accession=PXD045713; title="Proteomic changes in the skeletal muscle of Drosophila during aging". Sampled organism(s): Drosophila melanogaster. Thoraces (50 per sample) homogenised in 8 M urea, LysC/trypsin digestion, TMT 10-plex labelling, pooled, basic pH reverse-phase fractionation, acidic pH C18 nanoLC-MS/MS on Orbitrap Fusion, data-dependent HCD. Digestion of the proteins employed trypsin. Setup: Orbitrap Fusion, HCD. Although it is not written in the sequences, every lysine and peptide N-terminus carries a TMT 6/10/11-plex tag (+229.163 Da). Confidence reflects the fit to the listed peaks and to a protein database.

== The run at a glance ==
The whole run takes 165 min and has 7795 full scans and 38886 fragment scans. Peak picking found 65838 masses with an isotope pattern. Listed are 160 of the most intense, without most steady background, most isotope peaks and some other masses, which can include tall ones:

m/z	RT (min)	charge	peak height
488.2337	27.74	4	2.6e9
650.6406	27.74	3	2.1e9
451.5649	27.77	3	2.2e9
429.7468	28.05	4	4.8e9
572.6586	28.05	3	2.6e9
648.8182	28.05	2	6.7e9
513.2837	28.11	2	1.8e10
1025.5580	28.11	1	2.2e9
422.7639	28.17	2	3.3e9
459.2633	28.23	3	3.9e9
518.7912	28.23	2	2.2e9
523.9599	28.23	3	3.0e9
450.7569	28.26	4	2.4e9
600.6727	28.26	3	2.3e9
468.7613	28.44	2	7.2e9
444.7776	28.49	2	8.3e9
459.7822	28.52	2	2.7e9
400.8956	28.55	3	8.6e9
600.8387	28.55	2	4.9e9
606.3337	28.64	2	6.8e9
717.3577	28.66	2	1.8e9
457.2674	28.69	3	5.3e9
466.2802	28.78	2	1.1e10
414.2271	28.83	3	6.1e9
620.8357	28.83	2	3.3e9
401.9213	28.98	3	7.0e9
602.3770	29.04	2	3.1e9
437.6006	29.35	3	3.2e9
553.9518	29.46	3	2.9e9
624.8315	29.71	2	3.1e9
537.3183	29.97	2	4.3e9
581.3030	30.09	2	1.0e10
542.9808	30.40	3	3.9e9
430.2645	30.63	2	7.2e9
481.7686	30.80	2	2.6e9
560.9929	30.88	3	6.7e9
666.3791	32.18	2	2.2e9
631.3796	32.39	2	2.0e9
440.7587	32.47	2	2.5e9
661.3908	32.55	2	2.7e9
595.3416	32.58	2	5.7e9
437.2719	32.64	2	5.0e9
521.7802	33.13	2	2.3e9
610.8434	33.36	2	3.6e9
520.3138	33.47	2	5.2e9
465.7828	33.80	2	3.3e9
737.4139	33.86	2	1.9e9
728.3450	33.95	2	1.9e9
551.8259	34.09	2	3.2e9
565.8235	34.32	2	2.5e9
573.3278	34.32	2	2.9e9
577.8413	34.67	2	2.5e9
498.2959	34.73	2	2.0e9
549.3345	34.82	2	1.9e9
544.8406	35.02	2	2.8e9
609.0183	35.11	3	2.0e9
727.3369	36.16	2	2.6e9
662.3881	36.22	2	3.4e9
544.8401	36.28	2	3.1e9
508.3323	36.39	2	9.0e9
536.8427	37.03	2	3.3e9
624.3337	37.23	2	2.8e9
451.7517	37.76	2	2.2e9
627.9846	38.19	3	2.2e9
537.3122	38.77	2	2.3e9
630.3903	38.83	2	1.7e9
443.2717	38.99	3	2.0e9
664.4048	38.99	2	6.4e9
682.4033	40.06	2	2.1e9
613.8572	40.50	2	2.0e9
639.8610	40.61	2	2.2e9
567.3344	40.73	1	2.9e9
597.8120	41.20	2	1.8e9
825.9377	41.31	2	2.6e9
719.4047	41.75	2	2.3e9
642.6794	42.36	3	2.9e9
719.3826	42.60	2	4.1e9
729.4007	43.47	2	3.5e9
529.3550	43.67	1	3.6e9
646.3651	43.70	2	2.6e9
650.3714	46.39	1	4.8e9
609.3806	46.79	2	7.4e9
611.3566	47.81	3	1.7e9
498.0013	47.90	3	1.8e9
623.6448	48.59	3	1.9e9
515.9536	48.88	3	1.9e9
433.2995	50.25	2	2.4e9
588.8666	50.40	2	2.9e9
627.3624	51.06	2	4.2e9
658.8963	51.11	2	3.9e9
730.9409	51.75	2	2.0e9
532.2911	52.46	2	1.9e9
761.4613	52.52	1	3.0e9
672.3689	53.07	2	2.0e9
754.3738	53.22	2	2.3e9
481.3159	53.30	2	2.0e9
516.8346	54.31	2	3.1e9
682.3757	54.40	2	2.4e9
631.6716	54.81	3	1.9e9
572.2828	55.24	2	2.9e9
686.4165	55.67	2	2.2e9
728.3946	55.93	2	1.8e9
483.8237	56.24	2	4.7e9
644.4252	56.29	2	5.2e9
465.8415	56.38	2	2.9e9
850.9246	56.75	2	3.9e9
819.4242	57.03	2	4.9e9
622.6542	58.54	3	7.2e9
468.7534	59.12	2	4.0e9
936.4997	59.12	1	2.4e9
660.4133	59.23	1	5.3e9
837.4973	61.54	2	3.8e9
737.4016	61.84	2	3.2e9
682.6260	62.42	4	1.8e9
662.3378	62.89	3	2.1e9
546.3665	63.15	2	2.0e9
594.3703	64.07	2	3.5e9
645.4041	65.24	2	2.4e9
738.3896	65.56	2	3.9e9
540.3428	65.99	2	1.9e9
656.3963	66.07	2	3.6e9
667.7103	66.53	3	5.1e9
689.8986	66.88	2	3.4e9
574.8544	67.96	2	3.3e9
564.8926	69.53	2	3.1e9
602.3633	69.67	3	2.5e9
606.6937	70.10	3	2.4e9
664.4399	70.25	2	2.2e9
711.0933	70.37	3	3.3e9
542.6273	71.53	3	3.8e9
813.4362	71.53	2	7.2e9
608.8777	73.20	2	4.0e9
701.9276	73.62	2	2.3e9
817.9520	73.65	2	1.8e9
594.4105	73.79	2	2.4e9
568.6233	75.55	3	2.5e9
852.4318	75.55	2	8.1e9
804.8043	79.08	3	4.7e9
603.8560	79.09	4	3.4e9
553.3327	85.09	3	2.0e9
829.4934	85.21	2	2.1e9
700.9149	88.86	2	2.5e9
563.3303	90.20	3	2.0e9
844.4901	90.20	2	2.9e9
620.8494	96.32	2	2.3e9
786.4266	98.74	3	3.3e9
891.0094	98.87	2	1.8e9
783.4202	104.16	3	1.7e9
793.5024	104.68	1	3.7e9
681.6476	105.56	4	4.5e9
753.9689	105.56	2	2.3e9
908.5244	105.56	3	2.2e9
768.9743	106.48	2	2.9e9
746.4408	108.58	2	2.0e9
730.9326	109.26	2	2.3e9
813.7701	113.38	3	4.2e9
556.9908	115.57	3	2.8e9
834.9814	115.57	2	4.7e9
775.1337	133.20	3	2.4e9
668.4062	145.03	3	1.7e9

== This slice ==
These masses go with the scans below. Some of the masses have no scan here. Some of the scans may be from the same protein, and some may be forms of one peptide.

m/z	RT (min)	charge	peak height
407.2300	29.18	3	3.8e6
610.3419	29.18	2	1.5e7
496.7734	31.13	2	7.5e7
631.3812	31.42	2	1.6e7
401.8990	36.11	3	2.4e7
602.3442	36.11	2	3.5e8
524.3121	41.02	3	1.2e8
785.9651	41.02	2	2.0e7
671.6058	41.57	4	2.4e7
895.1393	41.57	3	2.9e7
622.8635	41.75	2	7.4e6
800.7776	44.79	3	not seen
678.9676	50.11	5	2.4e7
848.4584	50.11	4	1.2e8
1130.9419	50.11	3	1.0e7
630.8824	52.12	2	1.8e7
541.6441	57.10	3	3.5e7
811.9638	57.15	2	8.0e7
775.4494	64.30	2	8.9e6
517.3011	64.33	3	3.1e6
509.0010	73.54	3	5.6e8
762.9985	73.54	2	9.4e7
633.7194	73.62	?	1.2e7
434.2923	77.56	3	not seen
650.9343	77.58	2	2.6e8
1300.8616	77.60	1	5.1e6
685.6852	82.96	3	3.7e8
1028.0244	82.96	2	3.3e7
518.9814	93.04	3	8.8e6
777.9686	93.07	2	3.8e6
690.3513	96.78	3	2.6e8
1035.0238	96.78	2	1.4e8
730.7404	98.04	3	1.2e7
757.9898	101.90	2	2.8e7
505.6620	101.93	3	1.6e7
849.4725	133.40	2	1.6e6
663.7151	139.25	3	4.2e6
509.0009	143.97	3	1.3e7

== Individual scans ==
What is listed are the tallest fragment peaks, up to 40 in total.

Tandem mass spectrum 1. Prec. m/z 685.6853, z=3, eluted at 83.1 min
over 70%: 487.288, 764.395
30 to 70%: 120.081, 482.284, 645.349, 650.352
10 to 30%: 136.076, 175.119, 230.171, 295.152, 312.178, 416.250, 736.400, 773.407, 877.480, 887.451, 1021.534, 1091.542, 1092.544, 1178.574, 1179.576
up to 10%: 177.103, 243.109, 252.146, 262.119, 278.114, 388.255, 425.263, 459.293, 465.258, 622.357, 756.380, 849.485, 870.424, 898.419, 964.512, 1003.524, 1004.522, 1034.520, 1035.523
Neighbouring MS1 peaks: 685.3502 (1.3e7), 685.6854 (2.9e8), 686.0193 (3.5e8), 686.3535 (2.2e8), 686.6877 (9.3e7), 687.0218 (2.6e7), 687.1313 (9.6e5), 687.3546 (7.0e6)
Likeliest peptide: WAYNLSGFNQYGLHR
Estimated confidence: high
Other candidates: none in contention
Fragment matches:
120.081	F immonium
136.076	Y immonium
175.119	y(1)
230.171	cleaved tag
243.109	NQ internal
262.119	FN internal
278.114	YN internal
295.152	y(2)-NH3
312.178	y(2)
388.255	a(1)
416.250	b(1)
425.263	y(3)
459.293	a(2)
465.258	y(4)-NH3
482.284	y(4)
487.288	b(2)
622.357	a(3)
645.349	y(5)
650.352	b(3)
736.400	a(4)
756.380	y(6)-NH3
764.395	b(4)
773.407	y(6)
849.485	a(5)
870.424	y(7)-NH3
877.480	b(5)
887.451	y(7)
964.512	b(6)
1003.524	b(7)-H2O
1004.522	b(7)-H2O isotope
1021.534	b(7)
1034.520	y(8)
1035.523	y(8) isotope
1091.542	y(9)
1092.544	y(9) isotope
1178.574	y(10)
1179.576	y(10) isotope

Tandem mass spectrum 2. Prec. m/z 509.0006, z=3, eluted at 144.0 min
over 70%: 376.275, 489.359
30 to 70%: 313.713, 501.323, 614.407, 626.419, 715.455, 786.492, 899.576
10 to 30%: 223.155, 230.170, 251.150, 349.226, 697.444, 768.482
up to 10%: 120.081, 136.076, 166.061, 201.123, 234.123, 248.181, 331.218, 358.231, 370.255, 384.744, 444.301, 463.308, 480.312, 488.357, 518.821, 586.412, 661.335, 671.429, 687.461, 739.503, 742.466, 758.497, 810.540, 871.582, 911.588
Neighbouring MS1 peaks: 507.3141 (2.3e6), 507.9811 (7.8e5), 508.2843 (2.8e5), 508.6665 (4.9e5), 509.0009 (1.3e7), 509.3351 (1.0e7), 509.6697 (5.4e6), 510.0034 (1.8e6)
Likeliest peptide: TLGITALHIK
Estimated confidence: high
Other candidates: none in contention
Fragment matches:
223.155	LH-CO internal
230.170	cleaved tag
251.150	LH internal
313.713	y(3)²⁺
331.218	b(1)
370.255	y(4)²⁺
376.275	y(1)
444.301	b(2)
489.359	y(2)
501.323	b(3)
518.821	b(8)²⁺
586.412	a(4)
614.407	b(4)
626.419	y(3)
687.461	a(5)
697.444	b(5)-H2O
715.455	b(5)
739.503	y(4)
758.497	a(6)
768.482	b(6)-H2O
786.492	b(6)
810.540	y(5)
871.582	a(7)
899.576	b(7)
911.588	y(6)

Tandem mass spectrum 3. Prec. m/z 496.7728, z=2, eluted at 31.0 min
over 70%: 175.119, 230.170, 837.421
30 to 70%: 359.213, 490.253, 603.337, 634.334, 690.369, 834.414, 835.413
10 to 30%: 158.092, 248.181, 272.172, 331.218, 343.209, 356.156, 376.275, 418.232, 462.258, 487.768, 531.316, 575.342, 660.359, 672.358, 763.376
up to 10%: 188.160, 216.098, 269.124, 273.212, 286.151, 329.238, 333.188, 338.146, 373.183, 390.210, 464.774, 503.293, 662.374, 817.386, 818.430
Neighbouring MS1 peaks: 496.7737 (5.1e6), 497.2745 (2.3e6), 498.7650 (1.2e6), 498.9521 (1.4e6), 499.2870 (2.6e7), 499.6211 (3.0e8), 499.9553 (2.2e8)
Likeliest peptide: GMIEASR
Estimated confidence: low
Other candidates: none in contention
Fragment matches:
158.092	y(1)-NH3
175.119	y(1)
230.170	cleaved tag
333.188	y(3)
418.232	b(2)
487.768	p-H2O²⁺
531.316	b(3)
660.359	b(4)
818.430	b(6)

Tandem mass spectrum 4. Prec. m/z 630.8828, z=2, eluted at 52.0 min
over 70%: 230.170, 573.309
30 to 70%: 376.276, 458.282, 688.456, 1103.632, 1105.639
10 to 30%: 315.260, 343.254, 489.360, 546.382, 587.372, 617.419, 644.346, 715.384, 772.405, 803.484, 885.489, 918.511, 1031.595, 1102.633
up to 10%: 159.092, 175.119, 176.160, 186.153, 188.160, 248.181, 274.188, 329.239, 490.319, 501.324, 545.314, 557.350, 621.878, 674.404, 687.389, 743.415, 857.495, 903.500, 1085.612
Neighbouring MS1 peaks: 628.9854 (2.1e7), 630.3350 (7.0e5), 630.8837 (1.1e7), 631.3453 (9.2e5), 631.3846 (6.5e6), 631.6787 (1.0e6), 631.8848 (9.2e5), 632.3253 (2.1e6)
Likeliest peptide: LDDAAGLK
Estimated confidence: high
Other candidates: none in contention
Fragment matches:
230.170	cleaved tag
315.260	a(1)
343.254	b(1)
376.276	y(1)
458.282	b(2)
489.360	y(2)
545.314	a(3)
546.382	y(3)
573.309	b(3)
617.419	y(4)
621.878	p-H2O²⁺
644.346	b(4)
687.389	a(5)
688.456	y(5)
715.384	b(5)
772.405	b(6)
803.484	y(6)
857.495	a(7)
885.489	b(7)
918.511	y(7)

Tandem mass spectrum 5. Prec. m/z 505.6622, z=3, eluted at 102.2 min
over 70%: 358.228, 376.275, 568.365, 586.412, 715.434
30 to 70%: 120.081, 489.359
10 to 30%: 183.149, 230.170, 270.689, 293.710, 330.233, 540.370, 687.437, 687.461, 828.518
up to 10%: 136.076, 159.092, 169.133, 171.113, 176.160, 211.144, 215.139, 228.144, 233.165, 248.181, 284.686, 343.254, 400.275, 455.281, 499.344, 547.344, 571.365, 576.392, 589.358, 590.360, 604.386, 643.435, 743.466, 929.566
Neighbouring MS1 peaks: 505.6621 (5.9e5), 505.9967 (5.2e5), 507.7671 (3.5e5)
Likeliest peptide: QPLFITPLK
Estimated confidence: high
Other candidates: none in contention
Fragment matches:
120.081	F immonium
183.149	PL-CO internal
211.144	PL internal
215.139	IT internal
230.170	cleaved tag
293.710	y(3)²⁺
330.233	a(1)
358.228	b(1)
376.275	y(1)
455.281	b(2)
489.359	y(2)
540.370	a(3)
568.365	b(3)
586.412	y(3)
687.437	a(4)
687.461	y(4)
715.434	b(4)
828.518	b(5)
929.566	b(6)

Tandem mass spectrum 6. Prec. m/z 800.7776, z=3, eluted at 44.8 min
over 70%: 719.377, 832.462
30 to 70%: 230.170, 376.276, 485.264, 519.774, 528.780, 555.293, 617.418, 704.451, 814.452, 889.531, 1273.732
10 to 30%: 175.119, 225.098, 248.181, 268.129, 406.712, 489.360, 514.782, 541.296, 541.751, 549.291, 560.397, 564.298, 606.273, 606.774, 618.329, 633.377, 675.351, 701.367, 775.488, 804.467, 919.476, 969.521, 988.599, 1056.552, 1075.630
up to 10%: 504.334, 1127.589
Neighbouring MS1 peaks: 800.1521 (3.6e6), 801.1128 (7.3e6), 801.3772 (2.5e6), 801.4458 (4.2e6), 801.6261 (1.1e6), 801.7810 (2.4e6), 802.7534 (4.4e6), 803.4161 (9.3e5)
Likeliest peptide: DTTATLHSAPTSVNASGAIK
Estimated confidence: high
Other candidates: none in contention
Fragment matches:
225.098	HS internal
230.170	cleaved tag
376.276	y(1)
485.264	b(7)²⁺
489.360	y(2)
519.774	b(8)-H2O²⁺
528.780	b(8)²⁺
555.293	b(9)-H2O²⁺
560.397	y(3)
564.298	b(9)²⁺
617.418	y(4)
618.329	b(4)
701.367	b(5)-H2O
704.451	y(5)
719.377	b(5)
775.488	y(6)
804.467	a(6)
814.452	b(6)-H2O
832.462	b(6)
889.531	y(7)
969.521	b(7)
988.599	y(8)
1056.552	b(8)
1075.630	y(9)
1127.589	b(9)
1273.732	y(11)

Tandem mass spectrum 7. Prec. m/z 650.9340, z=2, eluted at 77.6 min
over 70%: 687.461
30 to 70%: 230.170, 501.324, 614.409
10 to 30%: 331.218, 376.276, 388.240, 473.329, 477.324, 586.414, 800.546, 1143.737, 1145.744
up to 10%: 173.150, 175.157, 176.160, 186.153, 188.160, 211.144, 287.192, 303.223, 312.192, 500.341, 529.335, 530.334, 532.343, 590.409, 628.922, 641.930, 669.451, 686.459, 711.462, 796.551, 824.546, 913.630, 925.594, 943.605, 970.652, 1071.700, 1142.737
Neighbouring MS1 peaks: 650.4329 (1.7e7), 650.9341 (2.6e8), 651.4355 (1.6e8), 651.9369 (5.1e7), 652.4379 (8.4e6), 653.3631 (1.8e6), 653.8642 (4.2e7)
Likeliest peptide: TGLLPLTK
Estimated confidence: high
Other candidates: none in contention
Fragment matches:
211.144	LP internal
230.170	cleaved tag
303.223	a(1)
312.192	PLT internal
331.218	b(1)
376.276	y(1)
388.240	b(2)
473.329	a(3)
477.324	y(2)
501.324	b(3)
586.414	a(4)
590.409	y(3)
614.409	b(4)
641.930	p-H2O²⁺
669.451	y(4)-H2O
687.461	y(4)
711.462	b(5)
796.551	a(6)
800.546	y(5)
824.546	b(6)
913.630	y(6)
925.594	b(7)
970.652	y(7)

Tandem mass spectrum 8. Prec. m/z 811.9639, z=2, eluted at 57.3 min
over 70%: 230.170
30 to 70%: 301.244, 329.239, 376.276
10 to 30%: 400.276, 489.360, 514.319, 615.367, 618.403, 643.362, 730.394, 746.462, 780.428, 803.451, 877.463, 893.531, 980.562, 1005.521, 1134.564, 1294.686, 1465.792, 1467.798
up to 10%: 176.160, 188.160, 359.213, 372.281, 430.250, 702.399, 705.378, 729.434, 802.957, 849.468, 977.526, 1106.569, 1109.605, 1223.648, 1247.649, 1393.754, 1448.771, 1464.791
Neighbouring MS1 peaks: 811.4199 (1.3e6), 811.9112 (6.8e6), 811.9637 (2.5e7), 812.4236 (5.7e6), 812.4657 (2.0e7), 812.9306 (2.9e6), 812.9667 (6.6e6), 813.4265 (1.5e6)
Likeliest peptide: VANESFQELK
Estimated confidence: high
Other candidates: none in contention
Fragment matches:
230.170	cleaved tag
301.244	a(1)
329.239	b(1)
372.281	a(2)
376.276	y(1)
400.276	b(2)
489.360	y(2)
514.319	b(3)
615.367	a(4)
618.403	y(3)
643.362	b(4)
702.399	a(5)
729.434	y(4)-NH3
730.394	b(5)
746.462	y(4)
802.957	p-H2O²⁺
803.451	p-NH3²⁺
849.468	a(6)
877.463	b(6)
893.531	y(5)
977.526	a(7)
980.562	y(6)
1005.521	b(7)
1106.569	a(8)
1109.605	y(7)
1134.564	b(8)
1223.648	y(8)
1247.649	b(9)
1294.686	y(9)

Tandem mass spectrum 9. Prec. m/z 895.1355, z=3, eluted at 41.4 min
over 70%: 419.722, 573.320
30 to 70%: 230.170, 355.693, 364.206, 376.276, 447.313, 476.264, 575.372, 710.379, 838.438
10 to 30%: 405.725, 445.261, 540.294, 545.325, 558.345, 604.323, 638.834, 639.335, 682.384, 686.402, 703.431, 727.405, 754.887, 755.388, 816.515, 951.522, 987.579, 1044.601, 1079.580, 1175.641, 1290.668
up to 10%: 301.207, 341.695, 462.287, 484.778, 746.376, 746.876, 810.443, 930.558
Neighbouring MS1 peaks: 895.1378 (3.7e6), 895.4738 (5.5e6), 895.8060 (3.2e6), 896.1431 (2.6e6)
Likeliest peptide: ASGQHQLQQSVDMGGNLQQAK
Estimated confidence: high
Other candidates: none in contention
Fragment matches:
230.170	cleaved tag
301.207	b(1)
355.693	b(5)²⁺
376.276	y(1)
419.722	b(6)²⁺
445.261	b(3)
447.313	y(2)
476.264	b(7)²⁺
540.294	b(8)²⁺
545.325	a(4)
558.345	y(3)-NH3
573.320	b(4)
575.372	y(3)
604.323	b(9)²⁺
638.834	b(10)-H2O²⁺
639.335	b(10)-H2O²⁺ isotope
682.384	a(5)
686.402	y(4)-NH3
703.431	y(4)
710.379	b(5)
746.376	b(12)-NH3²⁺
746.876	b(12)-NH3²⁺ isotope
754.887	b(12)²⁺
755.388	b(12)²⁺ isotope
810.443	a(6)
816.515	y(5)
838.438	b(6)
930.558	y(6)
951.522	b(7)
987.579	y(7)
1044.601	y(8)
1079.580	b(8)
1175.641	y(9)
1290.668	y(10)

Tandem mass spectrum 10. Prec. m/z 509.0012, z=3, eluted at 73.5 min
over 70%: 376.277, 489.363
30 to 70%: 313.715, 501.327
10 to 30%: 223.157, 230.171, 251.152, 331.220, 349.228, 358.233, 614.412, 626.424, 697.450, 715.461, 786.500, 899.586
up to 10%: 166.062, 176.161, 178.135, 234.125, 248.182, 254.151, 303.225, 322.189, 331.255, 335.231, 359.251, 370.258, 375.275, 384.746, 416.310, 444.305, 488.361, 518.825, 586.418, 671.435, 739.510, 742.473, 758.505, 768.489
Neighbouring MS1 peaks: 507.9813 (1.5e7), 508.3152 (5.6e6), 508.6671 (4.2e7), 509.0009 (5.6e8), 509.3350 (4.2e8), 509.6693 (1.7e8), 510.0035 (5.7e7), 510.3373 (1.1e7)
Same precursor as scan 2, but 70 min earlier. Recurring here: that scan's b(7), b(8)²⁺, y(1), y(2), y(3), y(3)²⁺, y(4) and y(4)²⁺.
Likeliest peptide: TLGITALHIK
Estimated confidence: high
Other candidates: none in contention
Fragment matches:
223.157	LH-CO internal
230.171	cleaved tag
251.152	LH internal
303.225	a(1)
313.715	y(3)²⁺
322.189	ALH internal
331.220	b(1)
359.251	y(1)-NH3
370.258	y(4)²⁺
376.277	y(1)
416.310	a(2)
444.305	b(2)
489.363	y(2)
501.327	b(3)
518.825	b(8)²⁺
586.418	a(4)
614.412	b(4)
626.424	y(3)
697.450	b(5)-H2O
715.461	b(5)
739.510	y(4)
758.505	a(6)
768.489	b(6)-H2O
786.500	b(6)
899.586	b(7)

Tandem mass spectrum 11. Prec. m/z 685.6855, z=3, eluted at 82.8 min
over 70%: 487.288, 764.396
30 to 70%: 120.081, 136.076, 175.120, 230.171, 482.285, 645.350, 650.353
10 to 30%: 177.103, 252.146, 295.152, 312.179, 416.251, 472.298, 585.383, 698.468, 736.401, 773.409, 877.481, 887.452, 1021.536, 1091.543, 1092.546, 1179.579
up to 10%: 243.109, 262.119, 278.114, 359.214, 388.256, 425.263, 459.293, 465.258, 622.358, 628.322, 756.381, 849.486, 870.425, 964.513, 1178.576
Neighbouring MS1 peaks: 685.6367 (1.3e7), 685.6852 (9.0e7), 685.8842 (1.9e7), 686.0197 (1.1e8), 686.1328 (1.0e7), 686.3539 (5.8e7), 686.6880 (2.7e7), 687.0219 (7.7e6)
Same precursor as scan 1 and at about the same time. The peaks in common include scan 1's y(2), y(3), y(4), y(5), y(6), y(7), y(9) and y(10).
Likeliest peptide: WAYNLSGFNQYGLHR
Estimated confidence: high
Other candidates: none in contention
Fragment matches:
120.081	F immonium
136.076	Y immonium
175.120	y(1)
230.171	cleaved tag
243.109	NQ internal
262.119	FN internal
278.114	YN internal
295.152	y(2)-NH3
312.179	y(2)
388.256	a(1)
416.251	b(1)
425.263	y(3)
459.293	a(2)
465.258	y(4)-NH3
482.285	y(4)
487.288	b(2)
622.358	a(3)
628.322	y(5)-NH3
645.350	y(5)
650.353	b(3)
736.401	a(4)
756.381	y(6)-NH3
764.396	b(4)
773.409	y(6)
849.486	a(5)
870.425	y(7)-NH3
877.481	b(5)
887.452	y(7)
964.513	b(6)
1021.536	b(7)
1091.543	y(9)
1092.546	y(9) isotope
1178.576	y(10)
1179.579	y(10) isotope

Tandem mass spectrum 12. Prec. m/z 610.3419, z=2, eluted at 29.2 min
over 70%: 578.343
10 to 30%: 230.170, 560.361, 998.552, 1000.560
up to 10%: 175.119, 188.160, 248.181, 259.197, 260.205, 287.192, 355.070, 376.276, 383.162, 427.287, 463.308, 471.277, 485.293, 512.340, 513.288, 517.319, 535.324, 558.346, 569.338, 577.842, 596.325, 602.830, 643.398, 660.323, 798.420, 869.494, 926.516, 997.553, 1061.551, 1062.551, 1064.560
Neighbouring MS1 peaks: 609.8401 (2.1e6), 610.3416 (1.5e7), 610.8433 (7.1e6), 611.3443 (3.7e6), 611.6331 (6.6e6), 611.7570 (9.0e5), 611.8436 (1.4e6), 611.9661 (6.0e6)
Likeliest peptide: GPEM(+15.99)PSK
Estimated confidence: high
Other candidates: none in contention
Fragment matches:
230.170	cleaved tag
259.197	a(1)
287.192	b(1)
376.276	y(1)
463.308	y(2)
485.293	a(3)
513.288	b(3)
560.361	y(3)
578.343	p-CH4SO²⁺
596.325	b(4)-CH4SO
643.398	y(4)-CH4SO
660.323	b(4)
869.494	y(6)-CH4SO

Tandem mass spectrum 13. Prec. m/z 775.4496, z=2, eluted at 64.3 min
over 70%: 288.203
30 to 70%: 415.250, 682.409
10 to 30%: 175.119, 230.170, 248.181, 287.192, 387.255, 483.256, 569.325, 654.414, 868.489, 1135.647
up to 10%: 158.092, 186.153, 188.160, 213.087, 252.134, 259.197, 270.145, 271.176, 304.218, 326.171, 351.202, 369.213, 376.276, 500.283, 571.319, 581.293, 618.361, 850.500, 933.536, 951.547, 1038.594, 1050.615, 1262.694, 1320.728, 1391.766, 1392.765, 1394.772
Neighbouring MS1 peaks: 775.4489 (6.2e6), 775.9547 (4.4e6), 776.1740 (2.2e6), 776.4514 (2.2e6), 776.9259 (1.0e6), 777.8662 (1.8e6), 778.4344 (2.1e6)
Likeliest peptide: GQPGLPATVPDIR
Estimated confidence: high
Other candidates: none in contention
Fragment matches:
158.092	y(1)-NH3
175.119	y(1)
213.087	PD internal
230.170	cleaved tag
252.134	PAT-H2O internal
259.197	a(1)
270.145	PAT internal
271.176	y(2)-NH3
287.192	b(1)
288.203	y(2)
326.171	PDI internal
369.213	PATV internal
387.255	a(2)
415.250	b(2)
483.256	y(4)-NH3
500.283	y(4)
569.325	b(4)
581.293	PATVPD internal
654.414	a(5)
682.409	b(5)
850.500	b(7)
868.489	y(8)
933.536	b(8)-H2O
951.547	b(8)
1038.594	y(10)
1050.615	b(9)
1135.647	y(11)
1262.694	b(11)

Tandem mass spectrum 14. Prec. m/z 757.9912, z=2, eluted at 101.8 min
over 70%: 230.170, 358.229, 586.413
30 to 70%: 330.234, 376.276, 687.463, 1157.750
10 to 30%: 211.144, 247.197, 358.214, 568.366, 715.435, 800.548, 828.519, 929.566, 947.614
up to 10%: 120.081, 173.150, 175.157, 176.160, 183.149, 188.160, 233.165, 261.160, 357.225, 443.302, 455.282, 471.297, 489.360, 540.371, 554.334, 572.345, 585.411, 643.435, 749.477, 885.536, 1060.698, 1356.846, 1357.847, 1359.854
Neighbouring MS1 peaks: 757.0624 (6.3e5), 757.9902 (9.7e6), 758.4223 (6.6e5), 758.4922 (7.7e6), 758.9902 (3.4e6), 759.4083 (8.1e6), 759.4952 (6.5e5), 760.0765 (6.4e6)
The same neutral mass as scan 5, in a different charge state and at about the same time. The peaks in common include scan 5's b(3), b(4), b(5), b(6), y(1), y(2), y(3) and y(4).
Likeliest peptide: QPLFITPLK
Estimated confidence: high
Other candidates: none in contention
Fragment matches:
120.081	F immonium
183.149	PL-CO internal
211.144	PL internal
230.170	cleaved tag
233.165	LF-CO internal
261.160	LF internal
330.234	a(1)
358.214	PLF internal
358.229	b(1)
376.276	y(1)
455.282	b(2)
471.297	PLFI internal
489.360	y(2)
540.371	a(3)
568.366	b(3)
572.345	PLFIT internal
586.413	y(3)
687.463	y(4)
715.435	b(4)
749.477	p-NH3²⁺
800.548	y(5)
828.519	b(5)
929.566	b(6)
947.614	y(6)
1060.698	y(7)
1157.750	y(8)

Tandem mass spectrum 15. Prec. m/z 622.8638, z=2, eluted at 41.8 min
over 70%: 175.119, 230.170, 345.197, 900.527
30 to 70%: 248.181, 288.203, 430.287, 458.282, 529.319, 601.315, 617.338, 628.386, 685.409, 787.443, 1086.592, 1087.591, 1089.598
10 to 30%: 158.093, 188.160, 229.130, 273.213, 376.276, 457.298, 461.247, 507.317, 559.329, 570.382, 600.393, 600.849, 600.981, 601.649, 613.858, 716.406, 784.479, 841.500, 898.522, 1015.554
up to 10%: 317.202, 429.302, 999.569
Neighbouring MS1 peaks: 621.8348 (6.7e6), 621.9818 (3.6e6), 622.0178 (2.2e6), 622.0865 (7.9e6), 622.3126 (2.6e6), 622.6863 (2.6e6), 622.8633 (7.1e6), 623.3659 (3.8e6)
Likeliest peptide: DIAVGVGGTAR
Estimated confidence: high
Other candidates: none in contention
Fragment matches:
158.093	y(1)-NH3
175.119	y(1)
229.130	y(2)-NH3
230.170	cleaved tag
317.202	a(1)
345.197	b(1)
430.287	a(2)
458.282	b(2)
461.247	y(5)
529.319	b(3)
600.393	a(4)
613.858	p-H2O²⁺
617.338	y(7)
628.386	b(4)
685.409	b(5)
716.406	y(8)
784.479	b(6)
787.443	y(9)
841.500	b(7)
898.522	b(8)
900.527	y(10)
999.569	b(9)

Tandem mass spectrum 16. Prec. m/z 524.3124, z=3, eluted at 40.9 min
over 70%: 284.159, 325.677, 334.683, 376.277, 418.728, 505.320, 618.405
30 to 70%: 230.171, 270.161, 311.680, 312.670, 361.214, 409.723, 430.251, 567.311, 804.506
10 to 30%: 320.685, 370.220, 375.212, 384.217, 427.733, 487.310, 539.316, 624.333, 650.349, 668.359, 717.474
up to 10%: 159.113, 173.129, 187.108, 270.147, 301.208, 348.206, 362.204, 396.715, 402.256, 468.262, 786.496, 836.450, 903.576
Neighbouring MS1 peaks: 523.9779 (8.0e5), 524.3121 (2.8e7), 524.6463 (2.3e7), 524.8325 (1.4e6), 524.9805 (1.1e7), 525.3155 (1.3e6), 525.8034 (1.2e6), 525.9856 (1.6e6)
Likeliest peptide: AEHTVSVLEK
Estimated confidence: high
Other candidates: none in contention
Fragment matches:
159.113	VS-CO internal
187.108	VS internal
230.171	cleaved tag
284.159	b(3)²⁺
301.208	b(1)
325.677	b(4)-H2O²⁺
334.683	b(4)²⁺
375.212	b(5)-H2O²⁺
376.277	y(1)
384.217	b(5)²⁺
402.256	a(2)
418.728	b(6)-H2O²⁺
427.733	b(6)²⁺
430.251	b(2)
468.262	b(7)-H2O²⁺
487.310	y(2)-H2O
505.320	y(2)
539.316	a(3)
567.311	b(3)
618.405	y(3)
650.349	b(4)-H2O
668.359	b(4)
717.474	y(4)
786.496	y(5)-H2O
804.506	y(5)
836.450	b(6)-H2O
903.576	y(6)

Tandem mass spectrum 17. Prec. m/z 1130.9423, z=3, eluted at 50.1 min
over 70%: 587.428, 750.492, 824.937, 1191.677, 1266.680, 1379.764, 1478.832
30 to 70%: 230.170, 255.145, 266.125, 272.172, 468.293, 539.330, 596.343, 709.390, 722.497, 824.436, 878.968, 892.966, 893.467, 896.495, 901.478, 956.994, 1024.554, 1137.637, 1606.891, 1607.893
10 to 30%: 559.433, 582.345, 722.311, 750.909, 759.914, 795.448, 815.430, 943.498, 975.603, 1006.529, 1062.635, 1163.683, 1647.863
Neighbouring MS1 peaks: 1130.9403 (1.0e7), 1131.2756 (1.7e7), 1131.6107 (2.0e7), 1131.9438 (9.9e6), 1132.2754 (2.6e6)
Likeliest peptide: KYPQSEPETEHQVIEIQTQQAPVPR
Estimated confidence: high
Other candidates: none in contention
Fragment matches:
230.170	cleaved tag
255.145	y(2)-NH3
266.125	HQ internal
272.172	y(2)
468.293	y(4)
539.330	y(5)
559.433	a(1)
587.428	b(1)
596.343	b(6)²⁺
709.390	b(8)²⁺
722.311	PETEHQ internal
722.497	a(2)
750.492	b(2)
750.909	b(9)-H2O²⁺
759.914	b(9)²⁺
795.448	y(7)
815.430	b(10)-H2O²⁺
824.436	b(10)²⁺
824.937	b(10)²⁺ isotope
892.966	b(11)²⁺
893.467	b(11)²⁺ isotope
896.495	y(8)
956.994	b(12)²⁺
975.603	b(4)
1006.529	b(13)²⁺
1024.554	y(9)
1062.635	b(5)
1137.637	y(10)
1163.683	a(6)
1191.677	b(6)
1266.680	y(11)
1379.764	y(12)
1478.832	y(13)
1606.891	y(14)
1607.893	y(14) isotope
1647.863	b(10)

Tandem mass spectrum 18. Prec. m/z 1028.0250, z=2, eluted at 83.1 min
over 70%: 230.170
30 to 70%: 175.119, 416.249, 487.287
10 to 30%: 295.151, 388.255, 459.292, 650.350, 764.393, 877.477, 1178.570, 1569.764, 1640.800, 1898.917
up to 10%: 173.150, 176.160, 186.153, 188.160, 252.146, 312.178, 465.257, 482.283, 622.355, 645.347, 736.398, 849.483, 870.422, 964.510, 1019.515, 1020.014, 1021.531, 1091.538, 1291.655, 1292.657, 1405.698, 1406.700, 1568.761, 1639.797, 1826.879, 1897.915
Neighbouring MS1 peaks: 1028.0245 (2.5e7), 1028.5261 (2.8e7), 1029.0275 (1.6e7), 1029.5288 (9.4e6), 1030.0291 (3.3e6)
The same neutral mass as scan 11, in a different charge state and at about the same time. Shared peaks include scan 11's b(6), b(7), y(1), y(2), y(4), y(5), y(9) and y(10).
Likeliest peptide: WAYNLSGFNQYGLHR
Estimated confidence: high
Other candidates: none in contention
Fragment matches:
175.119	y(1)
230.170	cleaved tag
295.151	y(2)-NH3
312.178	y(2)
388.255	a(1)
416.249	b(1)
459.292	a(2)
465.257	y(4)-NH3
482.283	y(4)
487.287	b(2)
622.355	a(3)
645.347	y(5)
650.350	b(3)
736.398	a(4)
764.393	b(4)
849.483	a(5)
870.422	y(7)-NH3
877.477	b(5)
964.510	b(6)
1019.515	p-NH3²⁺
1020.014	p-NH3²⁺ isotope
1021.531	b(7)
1091.538	y(9)
1178.570	y(10)
1291.655	y(11)
1292.657	y(11) isotope
1405.698	y(12)
1406.700	y(12) isotope
1568.761	y(13)
1569.764	y(13) isotope
1639.797	y(14)
1640.800	y(14) isotope

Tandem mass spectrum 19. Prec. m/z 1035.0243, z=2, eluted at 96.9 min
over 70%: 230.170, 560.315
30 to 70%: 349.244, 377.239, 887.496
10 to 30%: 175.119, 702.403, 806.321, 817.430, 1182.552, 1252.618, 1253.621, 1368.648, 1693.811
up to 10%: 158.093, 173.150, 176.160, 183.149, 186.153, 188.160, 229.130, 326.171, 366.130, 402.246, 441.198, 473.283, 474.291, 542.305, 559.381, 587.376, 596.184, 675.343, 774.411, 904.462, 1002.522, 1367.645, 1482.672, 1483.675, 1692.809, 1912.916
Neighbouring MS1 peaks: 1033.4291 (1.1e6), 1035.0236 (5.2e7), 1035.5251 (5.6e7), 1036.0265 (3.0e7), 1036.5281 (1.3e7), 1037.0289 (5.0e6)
Likeliest peptide: FPIDDSYDIVDSAGVAR
Estimated confidence: high
Other candidates: none in contention
Fragment matches:
158.093	y(1)-NH3
175.119	y(1)
229.130	y(2)-NH3
230.170	cleaved tag
326.171	PID internal
349.244	a(1)
366.130	DSY internal
377.239	b(1)
402.246	y(4)
441.198	PIDD internal
473.283	y(5)
474.291	b(2)
542.305	y(6)-H2O
559.381	a(3)
560.315	y(6)
587.376	b(3)
675.343	y(7)
702.403	b(4)
774.411	y(8)
817.430	b(5)
887.496	y(9)
904.462	b(6)
1002.522	y(10)
1182.552	b(8)
1252.618	y(12)
1253.621	y(12) isotope
1367.645	y(13)
1368.648	y(13) isotope
1482.672	y(14)
1483.675	y(14) isotope
1692.809	y(16)
1693.811	y(16) isotope

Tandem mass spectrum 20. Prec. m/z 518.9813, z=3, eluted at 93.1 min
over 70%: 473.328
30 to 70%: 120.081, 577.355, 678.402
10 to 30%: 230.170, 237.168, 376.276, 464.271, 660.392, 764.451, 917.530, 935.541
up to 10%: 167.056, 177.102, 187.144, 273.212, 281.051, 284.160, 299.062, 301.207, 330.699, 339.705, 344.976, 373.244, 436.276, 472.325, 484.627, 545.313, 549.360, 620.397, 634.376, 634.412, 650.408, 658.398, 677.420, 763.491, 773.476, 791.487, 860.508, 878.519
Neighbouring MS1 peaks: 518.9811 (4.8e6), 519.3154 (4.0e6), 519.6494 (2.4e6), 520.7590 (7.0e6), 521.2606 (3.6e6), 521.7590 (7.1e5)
Likeliest peptide: AYITISGFPK
Estimated confidence: high
Other candidates: none in contention
Fragment matches:
120.081	F immonium
230.170	cleaved tag
237.168	y(2)²⁺
273.212	a(1)
301.207	b(1)
330.699	y(4)-NH3²⁺
376.276	y(1)
436.276	a(2)
464.271	b(2)
473.328	y(2)
549.360	a(3)
577.355	b(3)
620.397	y(3)
650.408	a(4)
660.392	b(4)-H2O
677.420	y(4)
678.402	b(4)
763.491	a(5)
764.451	y(5)
773.476	b(5)-H2O
791.487	b(5)
860.508	b(6)-H2O
878.519	b(6)
917.530	b(7)-H2O
935.541	b(7)

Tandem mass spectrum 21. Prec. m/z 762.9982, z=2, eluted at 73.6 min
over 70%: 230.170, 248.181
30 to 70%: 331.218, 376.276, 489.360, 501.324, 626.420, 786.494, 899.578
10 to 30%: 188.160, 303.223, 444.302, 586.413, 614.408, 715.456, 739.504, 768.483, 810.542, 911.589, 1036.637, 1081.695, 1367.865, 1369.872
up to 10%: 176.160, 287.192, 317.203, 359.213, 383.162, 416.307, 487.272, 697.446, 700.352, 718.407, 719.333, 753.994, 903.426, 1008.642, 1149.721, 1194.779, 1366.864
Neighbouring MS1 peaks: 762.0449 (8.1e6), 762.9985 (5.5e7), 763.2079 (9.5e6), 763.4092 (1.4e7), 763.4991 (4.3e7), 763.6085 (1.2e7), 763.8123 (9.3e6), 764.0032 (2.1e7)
The same neutral mass as scan 10, in a different charge state and at about the same time. The peaks in common include that scan's b(4), b(5), b(6), b(7), y(1), y(2), y(3) and y(4).
Likeliest peptide: TLGITALHIK
Estimated confidence: high
Other candidates: none in contention
Fragment matches:
230.170	cleaved tag
303.223	a(1)
331.218	b(1)
376.276	y(1)
416.307	a(2)
444.302	b(2)
489.360	y(2)
501.324	b(3)
586.413	a(4)
614.408	b(4)
626.420	y(3)
697.446	b(5)-H2O
715.456	b(5)
739.504	y(4)
753.994	p-H2O²⁺
768.483	b(6)-H2O
786.494	b(6)
810.542	y(5)
899.578	b(7)
911.589	y(6)
1008.642	a(8)
1036.637	b(8)
1081.695	y(8)
1149.721	b(9)
1194.779	y(9)

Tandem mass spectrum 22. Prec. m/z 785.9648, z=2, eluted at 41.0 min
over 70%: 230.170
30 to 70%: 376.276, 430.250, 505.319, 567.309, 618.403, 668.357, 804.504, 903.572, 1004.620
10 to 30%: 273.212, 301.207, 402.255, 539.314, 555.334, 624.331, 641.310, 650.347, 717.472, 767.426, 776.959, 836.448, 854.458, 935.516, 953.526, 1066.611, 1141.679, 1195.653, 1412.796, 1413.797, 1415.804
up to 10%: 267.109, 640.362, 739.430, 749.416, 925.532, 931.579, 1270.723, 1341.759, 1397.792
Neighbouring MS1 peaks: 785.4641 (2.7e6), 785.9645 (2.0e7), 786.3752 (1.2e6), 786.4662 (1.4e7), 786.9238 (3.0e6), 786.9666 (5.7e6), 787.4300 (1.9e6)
Same neutral mass as scan 16, in a different charge state and at about the same time. Recurring here: scan 16's b(3), b(4), y(1), y(2), y(3), y(4), y(5) and y(6).
Likeliest peptide: AEHTVSVLEK
Estimated confidence: high
Other candidates: none in contention
Fragment matches:
230.170	cleaved tag
267.109	EH internal
273.212	a(1)
301.207	b(1)
376.276	y(1)
402.255	a(2)
430.250	b(2)
505.319	y(2)
539.314	a(3)
567.309	b(3)
618.403	y(3)
640.362	a(4)
650.347	b(4)-H2O
668.357	b(4)
717.472	y(4)
739.430	a(5)
749.416	b(5)-H2O
767.426	b(5)
776.959	p-H2O²⁺
804.504	y(5)
836.448	b(6)-H2O
854.458	b(6)
903.572	y(6)
925.532	a(7)
935.516	b(7)-H2O
953.526	b(7)
1004.620	y(7)
1066.611	b(8)
1141.679	y(8)
1195.653	b(9)
1270.723	y(9)

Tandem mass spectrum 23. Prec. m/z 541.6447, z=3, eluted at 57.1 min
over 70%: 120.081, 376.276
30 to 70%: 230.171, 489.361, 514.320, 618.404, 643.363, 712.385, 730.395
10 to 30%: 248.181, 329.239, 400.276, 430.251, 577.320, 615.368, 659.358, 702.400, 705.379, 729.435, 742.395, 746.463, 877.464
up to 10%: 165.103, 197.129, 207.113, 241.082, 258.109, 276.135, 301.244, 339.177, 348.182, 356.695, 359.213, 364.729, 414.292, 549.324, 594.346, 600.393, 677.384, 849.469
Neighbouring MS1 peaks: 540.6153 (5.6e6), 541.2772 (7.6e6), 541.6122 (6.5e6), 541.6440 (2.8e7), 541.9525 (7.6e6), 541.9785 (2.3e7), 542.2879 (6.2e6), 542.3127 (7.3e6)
The same neutral mass as scan 8, in a different charge state and at about the same time. Shared peaks include scan 8's b(3), b(4), b(5), b(6), y(1), y(2), y(3) and y(4).
Likeliest peptide: VANESFQELK
Estimated confidence: high
Other candidates: none in contention
Fragment matches:
120.081	F immonium
230.171	cleaved tag
258.109	QE internal
276.135	FQ internal
301.244	a(1)
329.239	b(1)
364.729	y(4)-H2O²⁺
376.276	y(1)
400.276	b(2)
489.361	y(2)
514.320	b(3)
600.393	y(3)-H2O
615.368	a(4)
618.404	y(3)
643.363	b(4)
702.400	a(5)
712.385	b(5)-H2O
729.435	y(4)-NH3
730.395	b(5)
746.463	y(4)
849.469	a(6)
877.464	b(6)

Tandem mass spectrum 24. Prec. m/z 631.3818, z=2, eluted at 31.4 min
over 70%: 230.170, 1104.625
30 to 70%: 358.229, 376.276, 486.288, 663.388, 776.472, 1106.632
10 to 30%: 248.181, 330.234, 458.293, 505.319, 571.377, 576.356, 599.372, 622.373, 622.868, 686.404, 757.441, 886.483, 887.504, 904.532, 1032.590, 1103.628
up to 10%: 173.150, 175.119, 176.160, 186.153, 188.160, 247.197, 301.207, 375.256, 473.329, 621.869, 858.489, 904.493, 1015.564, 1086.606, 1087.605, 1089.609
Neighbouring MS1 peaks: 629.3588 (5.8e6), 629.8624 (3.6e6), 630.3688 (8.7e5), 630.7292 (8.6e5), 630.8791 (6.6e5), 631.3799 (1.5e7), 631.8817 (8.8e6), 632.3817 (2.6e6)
Likeliest peptide: QQLSAEK
Estimated confidence: high
Other candidates: none in contention
Fragment matches:
230.170	cleaved tag
330.234	a(1)
358.229	b(1)
376.276	y(1)
458.293	a(2)
486.288	b(2)
505.319	y(2)
571.377	a(3)
576.356	y(3)
599.372	b(3)
622.373	p-H2O²⁺
622.868	p-NH3²⁺
663.388	y(4)
686.404	b(4)
757.441	b(5)
776.472	y(5)
858.489	a(6)
886.483	b(6)
887.504	y(6)-NH3
904.532	y(6)

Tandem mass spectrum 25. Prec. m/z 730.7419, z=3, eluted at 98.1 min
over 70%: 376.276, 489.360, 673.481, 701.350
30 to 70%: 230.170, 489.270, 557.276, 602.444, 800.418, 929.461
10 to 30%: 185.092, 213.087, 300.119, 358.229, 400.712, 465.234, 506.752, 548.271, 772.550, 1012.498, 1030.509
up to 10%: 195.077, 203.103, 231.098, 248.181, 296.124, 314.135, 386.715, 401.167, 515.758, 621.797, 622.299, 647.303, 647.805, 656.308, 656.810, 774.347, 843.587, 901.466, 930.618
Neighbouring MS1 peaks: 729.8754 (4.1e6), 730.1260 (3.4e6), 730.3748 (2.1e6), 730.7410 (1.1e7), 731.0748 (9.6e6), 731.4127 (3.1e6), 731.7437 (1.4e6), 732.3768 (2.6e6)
Likeliest peptide: QMPDVETTESAVALIK
Estimated confidence: high
Other candidates: none in contention
Fragment matches:
185.092	PD-CO internal
203.103	TT internal
213.087	PD internal
230.170	cleaved tag
231.098	ET internal
358.229	b(1)
376.276	y(1)
489.270	b(2)
489.360	y(2)
602.444	y(3)
673.481	y(4)
701.350	b(4)
772.550	y(5)
800.418	b(5)
843.587	y(6)
901.466	a(6)
929.461	b(6)
930.618	y(7)
1012.498	b(7)-H2O
1030.509	b(7)

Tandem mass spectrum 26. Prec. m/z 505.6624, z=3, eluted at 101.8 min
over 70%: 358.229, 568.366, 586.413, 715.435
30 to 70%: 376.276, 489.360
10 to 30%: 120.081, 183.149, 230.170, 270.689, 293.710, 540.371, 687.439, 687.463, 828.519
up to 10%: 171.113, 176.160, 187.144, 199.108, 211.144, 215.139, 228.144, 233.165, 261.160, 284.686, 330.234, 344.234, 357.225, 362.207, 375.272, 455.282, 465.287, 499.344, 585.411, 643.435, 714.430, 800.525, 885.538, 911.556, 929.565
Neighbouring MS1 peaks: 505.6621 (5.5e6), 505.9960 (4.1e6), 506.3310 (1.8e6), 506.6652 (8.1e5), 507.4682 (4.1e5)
Same precursor as scan 5 and at about the same time. The peaks in common include that scan's b(4), b(5), b(6), y(1), y(2), y(3), y(3)²⁺ and y(4).
Likeliest peptide: QPLFITPLK
Estimated confidence: high
Other candidates: none in contention
Fragment matches:
120.081	F immonium
171.113	TP-CO internal
183.149	PL-CO internal
187.144	IT-CO internal
199.108	TP internal
211.144	PL internal
215.139	IT internal
230.170	cleaved tag
233.165	LF-CO internal
261.160	LF internal
293.710	y(3)²⁺
330.234	a(1)
344.234	y(4)²⁺
358.229	b(1)
362.207	FIT internal
376.276	y(1)
455.282	b(2)
489.360	y(2)
540.371	a(3)
568.366	b(3)
586.413	y(3)
687.439	a(4)
687.463	y(4)
715.435	b(4)
800.525	a(5)
828.519	b(5)
911.556	b(6)-H2O
929.565	b(6)

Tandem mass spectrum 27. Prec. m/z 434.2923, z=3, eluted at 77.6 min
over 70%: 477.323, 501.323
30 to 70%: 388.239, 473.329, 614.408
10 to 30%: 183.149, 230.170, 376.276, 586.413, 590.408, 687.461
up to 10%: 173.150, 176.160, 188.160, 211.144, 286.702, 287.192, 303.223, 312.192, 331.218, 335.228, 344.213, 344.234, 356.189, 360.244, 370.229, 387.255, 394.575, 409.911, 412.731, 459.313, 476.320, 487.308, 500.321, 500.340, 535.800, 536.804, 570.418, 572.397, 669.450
The same neutral mass as scan 7, at another charge and at about the same time. Shared peaks include that scan's b(1), b(2), b(3), b(4), y(1), y(2), y(3) and y(4).
Likeliest peptide: TGLLPLTK
Estimated confidence: high
Other candidates: none in contention
Fragment matches:
183.149	LP-CO internal
211.144	LP internal
230.170	cleaved tag
286.702	y(3)-H2O²⁺
287.192	y(3)-NH3²⁺
303.223	a(1)
312.192	PLT internal
331.218	b(1)
335.228	y(4)-H2O²⁺
344.234	y(4)²⁺
360.244	a(2)
370.229	b(2)-H2O
376.276	y(1)
388.239	b(2)
459.313	y(2)-H2O
473.329	a(3)
477.323	y(2)
501.323	b(3)
572.397	y(3)-H2O
586.413	a(4)
590.408	y(3)
614.408	b(4)
669.450	y(4)-H2O
687.461	y(4)

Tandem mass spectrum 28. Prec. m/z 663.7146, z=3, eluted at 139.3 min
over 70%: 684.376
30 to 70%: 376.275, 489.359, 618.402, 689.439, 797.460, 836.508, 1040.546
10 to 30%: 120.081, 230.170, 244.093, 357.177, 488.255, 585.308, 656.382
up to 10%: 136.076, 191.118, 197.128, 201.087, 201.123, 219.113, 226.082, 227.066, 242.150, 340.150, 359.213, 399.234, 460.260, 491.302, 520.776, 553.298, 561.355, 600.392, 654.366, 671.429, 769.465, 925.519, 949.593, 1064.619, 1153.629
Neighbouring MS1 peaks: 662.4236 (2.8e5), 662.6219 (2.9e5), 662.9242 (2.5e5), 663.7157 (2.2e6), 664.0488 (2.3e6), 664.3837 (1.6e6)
Likeliest peptide: EEPVLQDIFAELK
Estimated confidence: high
Other candidates: none in contention
Fragment matches:
120.081	F immonium
191.118	FA-CO internal
197.128	PV internal
201.087	AE internal
219.113	FA internal
230.170	cleaved tag
242.150	LQ internal
244.093	QD internal
357.177	LQD internal
359.213	b(1)
376.275	y(1)
460.260	a(2)
488.255	b(2)
489.359	y(2)
553.298	PVLQD internal
585.308	b(3)
600.392	y(3)-H2O
618.402	y(3)
656.382	a(4)
671.429	y(4)-H2O
684.376	b(4)
689.439	y(4)
769.465	a(5)
797.460	b(5)
836.508	y(5)
925.519	b(6)
949.593	y(6)
1040.546	b(7)
1064.619	y(7)
1153.629	b(8)

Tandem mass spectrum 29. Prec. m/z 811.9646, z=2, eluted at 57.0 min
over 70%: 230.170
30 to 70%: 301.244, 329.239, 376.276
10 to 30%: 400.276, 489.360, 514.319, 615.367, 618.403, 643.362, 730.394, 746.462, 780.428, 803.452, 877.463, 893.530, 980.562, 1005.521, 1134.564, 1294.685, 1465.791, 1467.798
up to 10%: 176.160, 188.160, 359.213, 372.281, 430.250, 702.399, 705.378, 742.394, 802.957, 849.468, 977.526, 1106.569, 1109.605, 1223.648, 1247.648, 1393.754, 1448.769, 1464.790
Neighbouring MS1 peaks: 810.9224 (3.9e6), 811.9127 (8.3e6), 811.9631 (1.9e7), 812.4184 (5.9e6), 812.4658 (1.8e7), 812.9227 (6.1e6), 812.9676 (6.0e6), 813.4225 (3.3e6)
Same precursor as scan 8 and at about the same time. Shared peaks include scan 8's y(2), y(3), y(4), y(5), y(6), y(7), y(8) and y(9).
Likeliest peptide: VANESFQELK
Estimated confidence: high
Other candidates: none in contention
Fragment matches:
230.170	cleaved tag
301.244	a(1)
329.239	b(1)
372.281	a(2)
376.276	y(1)
400.276	b(2)
489.360	y(2)
514.319	b(3)
615.367	a(4)
618.403	y(3)
643.362	b(4)
702.399	a(5)
730.394	b(5)
746.462	y(4)
802.957	p-H2O²⁺
803.452	p-NH3²⁺
849.468	a(6)
877.463	b(6)
893.530	y(5)
977.526	a(7)
980.562	y(6)
1005.521	b(7)
1106.569	a(8)
1109.605	y(7)
1134.564	b(8)
1223.648	y(8)
1247.648	b(9)
1294.685	y(9)

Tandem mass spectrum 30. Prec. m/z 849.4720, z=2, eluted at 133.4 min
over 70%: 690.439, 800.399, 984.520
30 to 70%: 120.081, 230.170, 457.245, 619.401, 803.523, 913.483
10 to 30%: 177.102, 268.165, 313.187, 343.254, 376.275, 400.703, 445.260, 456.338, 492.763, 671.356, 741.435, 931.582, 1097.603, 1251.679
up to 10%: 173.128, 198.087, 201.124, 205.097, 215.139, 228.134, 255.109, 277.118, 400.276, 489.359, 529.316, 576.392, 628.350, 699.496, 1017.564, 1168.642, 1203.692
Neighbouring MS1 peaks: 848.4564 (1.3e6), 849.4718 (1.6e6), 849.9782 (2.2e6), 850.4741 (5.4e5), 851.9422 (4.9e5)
Likeliest peptide: LLYAIQSGAGFELS
Estimated confidence: medium
Other candidates: none in contention
Fragment matches:
120.081	F immonium
201.124	y(2)-H2O
230.170	cleaved tag
313.187	AIQ internal
343.254	b(1)
456.338	b(2)
619.401	b(3)
690.439	b(4)
803.523	b(5)
931.582	b(6)
1203.692	b(10)

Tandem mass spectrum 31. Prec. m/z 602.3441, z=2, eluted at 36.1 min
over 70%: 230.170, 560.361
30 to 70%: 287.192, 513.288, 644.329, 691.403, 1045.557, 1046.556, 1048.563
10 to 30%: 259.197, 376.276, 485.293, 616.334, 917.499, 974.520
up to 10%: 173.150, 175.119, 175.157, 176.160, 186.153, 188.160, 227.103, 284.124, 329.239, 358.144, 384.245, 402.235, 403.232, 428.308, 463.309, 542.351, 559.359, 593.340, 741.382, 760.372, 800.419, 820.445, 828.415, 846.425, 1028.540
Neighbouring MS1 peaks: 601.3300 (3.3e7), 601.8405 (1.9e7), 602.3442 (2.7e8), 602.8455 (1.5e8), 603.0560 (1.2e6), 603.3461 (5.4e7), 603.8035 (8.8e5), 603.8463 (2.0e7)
Against scan 12, the neutral mass is about 16.00 Da lighter. Shared peaks include that scan's b(1), b(3), y(1), y(2) and y(3). Moved by the same mass: that scan's b(4) to 644.329.
Likeliest peptide: GPEMPSK
Estimated confidence: high
Other candidates: none in contention
Fragment matches:
227.103	PE internal
230.170	cleaved tag
259.197	a(1)
287.192	b(1)
358.144	PEM internal
376.276	y(1)
384.245	b(2)
463.309	y(2)
485.293	a(3)
513.288	b(3)
542.351	y(3)-H2O
560.361	y(3)
593.340	p-H2O²⁺
616.334	a(4)
644.329	b(4)
691.403	y(4)
741.382	b(5)
800.419	a(6)
820.445	y(5)
828.415	b(6)
917.499	y(6)

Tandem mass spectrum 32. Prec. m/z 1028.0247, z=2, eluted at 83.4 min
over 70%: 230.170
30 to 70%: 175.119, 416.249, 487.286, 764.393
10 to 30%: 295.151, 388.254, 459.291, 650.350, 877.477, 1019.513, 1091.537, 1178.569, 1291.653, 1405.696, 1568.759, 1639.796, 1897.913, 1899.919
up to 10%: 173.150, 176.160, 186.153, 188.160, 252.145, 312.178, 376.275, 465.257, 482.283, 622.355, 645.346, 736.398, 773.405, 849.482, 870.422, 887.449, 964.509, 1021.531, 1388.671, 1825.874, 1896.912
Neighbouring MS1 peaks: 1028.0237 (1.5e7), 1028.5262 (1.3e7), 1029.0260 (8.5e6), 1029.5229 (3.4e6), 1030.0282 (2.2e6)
Same neutral mass as scan 11, in a different charge state. The peaks in common include that scan's y(1), y(2), y(4), y(5), y(6), y(7), y(9) and y(10).
Likeliest peptide: WAYNLSGFNQYGLHR
Estimated confidence: high
Other candidates: none in contention
Fragment matches:
175.119	y(1)
230.170	cleaved tag
295.151	y(2)-NH3
312.178	y(2)
388.254	a(1)
416.249	b(1)
459.291	a(2)
465.257	y(4)-NH3
482.283	y(4)
487.286	b(2)
622.355	a(3)
645.346	y(5)
650.350	b(3)
736.398	a(4)
764.393	b(4)
773.405	y(6)
849.482	a(5)
870.422	y(7)-NH3
877.477	b(5)
887.449	y(7)
964.509	b(6)
1019.513	p-NH3²⁺
1021.531	b(7)
1091.537	y(9)
1178.569	y(10)
1291.653	y(11)
1388.671	y(12)-NH3
1405.696	y(12)
1568.759	y(13)
1639.796	y(14)

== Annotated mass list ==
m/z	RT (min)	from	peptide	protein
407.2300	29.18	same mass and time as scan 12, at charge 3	GPEM(+15.99)PSK	zormin
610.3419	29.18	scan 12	GPEM(+15.99)PSK	zormin
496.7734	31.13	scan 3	GMIEASR (uncertain)	mfrn, if the peptide is right
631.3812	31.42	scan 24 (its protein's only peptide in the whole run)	QQLSAEK	p115 (rests on one peptide)
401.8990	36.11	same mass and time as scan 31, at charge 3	GPEMPSK	zormin
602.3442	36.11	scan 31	GPEMPSK	zormin
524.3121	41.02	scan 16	AEHTVSVLEK	zormin
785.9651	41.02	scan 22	AEHTVSVLEK	zormin
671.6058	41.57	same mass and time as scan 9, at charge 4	ASGQHQLQQSVDMGGNLQQAK	zormin
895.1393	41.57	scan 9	ASGQHQLQQSVDMGGNLQQAK	zormin
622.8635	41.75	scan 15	DIAVGVGGTAR	zormin
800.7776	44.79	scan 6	DTTATLHSAPTSVNASGAIK	mfrn
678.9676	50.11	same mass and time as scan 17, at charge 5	KYPQSEPETEHQVIEIQTQQAPVPR	hts
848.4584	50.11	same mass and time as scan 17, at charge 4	KYPQSEPETEHQVIEIQTQQAPVPR	hts
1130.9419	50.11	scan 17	KYPQSEPETEHQVIEIQTQQAPVPR	hts
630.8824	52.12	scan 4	LDDAAGLK	FI03275p (B5RIL6)
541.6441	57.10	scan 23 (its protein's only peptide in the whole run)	VANESFQELK	Neurochondrin (rests on one peptide)
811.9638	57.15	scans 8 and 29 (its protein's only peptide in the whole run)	VANESFQELK	Neurochondrin (rests on one peptide)
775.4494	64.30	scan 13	GQPGLPATVPDIR	Col4a1
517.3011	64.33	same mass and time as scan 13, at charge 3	GQPGLPATVPDIR	Col4a1
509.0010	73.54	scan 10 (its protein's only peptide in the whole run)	TLGITALHIK	RpS14a (rests on one peptide)
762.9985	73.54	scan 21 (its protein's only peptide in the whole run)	TLGITALHIK	RpS14a (rests on one peptide)
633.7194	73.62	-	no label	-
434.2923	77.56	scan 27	TGLLPLTK	hts
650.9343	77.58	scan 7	TGLLPLTK	hts
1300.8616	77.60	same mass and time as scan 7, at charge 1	TGLLPLTK	hts
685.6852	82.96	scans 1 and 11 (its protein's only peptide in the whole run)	WAYNLSGFNQYGLHR	UQCR-14 (rests on one peptide)
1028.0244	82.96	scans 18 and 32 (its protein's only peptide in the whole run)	WAYNLSGFNQYGLHR	UQCR-14 (rests on one peptide)
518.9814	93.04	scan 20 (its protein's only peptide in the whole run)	AYITISGFPK	Nha2 (rests on one peptide)
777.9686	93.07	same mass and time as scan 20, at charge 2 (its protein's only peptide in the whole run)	AYITISGFPK	Nha2 (rests on one peptide)
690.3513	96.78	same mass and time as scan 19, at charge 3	FPIDDSYDIVDSAGVAR	Col4a1
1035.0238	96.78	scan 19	FPIDDSYDIVDSAGVAR	Col4a1
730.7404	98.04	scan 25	QMPDVETTESAVALIK	FI03275p (B5RIL6)
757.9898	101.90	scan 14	QPLFITPLK	zormin
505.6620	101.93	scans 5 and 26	QPLFITPLK	zormin
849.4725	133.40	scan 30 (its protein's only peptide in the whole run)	LLYAIQSGAGFELS (uncertain)	Ubiquitin-protein ligase E3C (Q9W196), if the peptide is right (rests on one peptide)
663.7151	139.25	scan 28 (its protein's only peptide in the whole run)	EEPVLQDIFAELK	frma (rests on one peptide)
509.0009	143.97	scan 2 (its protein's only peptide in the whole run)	TLGITALHIK	RpS14a (rests on one peptide)

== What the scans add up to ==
- Scans 4 and 25: 2 peptides of FI03275p (CG32164-RA, B5RIL6). These scans cover residues 778-785 and 1078-1093 of its 1120 residues.
- Scans 5, 9, 12, 14, 15, 16, 22, 26 and 31: 5 peptides of Zormin, isoform J (zormin, M9PBJ1). These scans cover residues 445-454, 558-578, 3264-3270 and 3565-3584 of its 3664 residues.
- Scans 7, 17 and 27: 2 peptides of Protein hu-li tai shao (hts, Q02645). These scans cover residues 227-234 and 626-650 of its 1156 residues.
- Scans 13 and 19: 2 peptides of Collagen alpha-1(IV) chain (Col4a1, P08120). These scans cover residues 49-65 and 1213-1225 of its 1779 residues.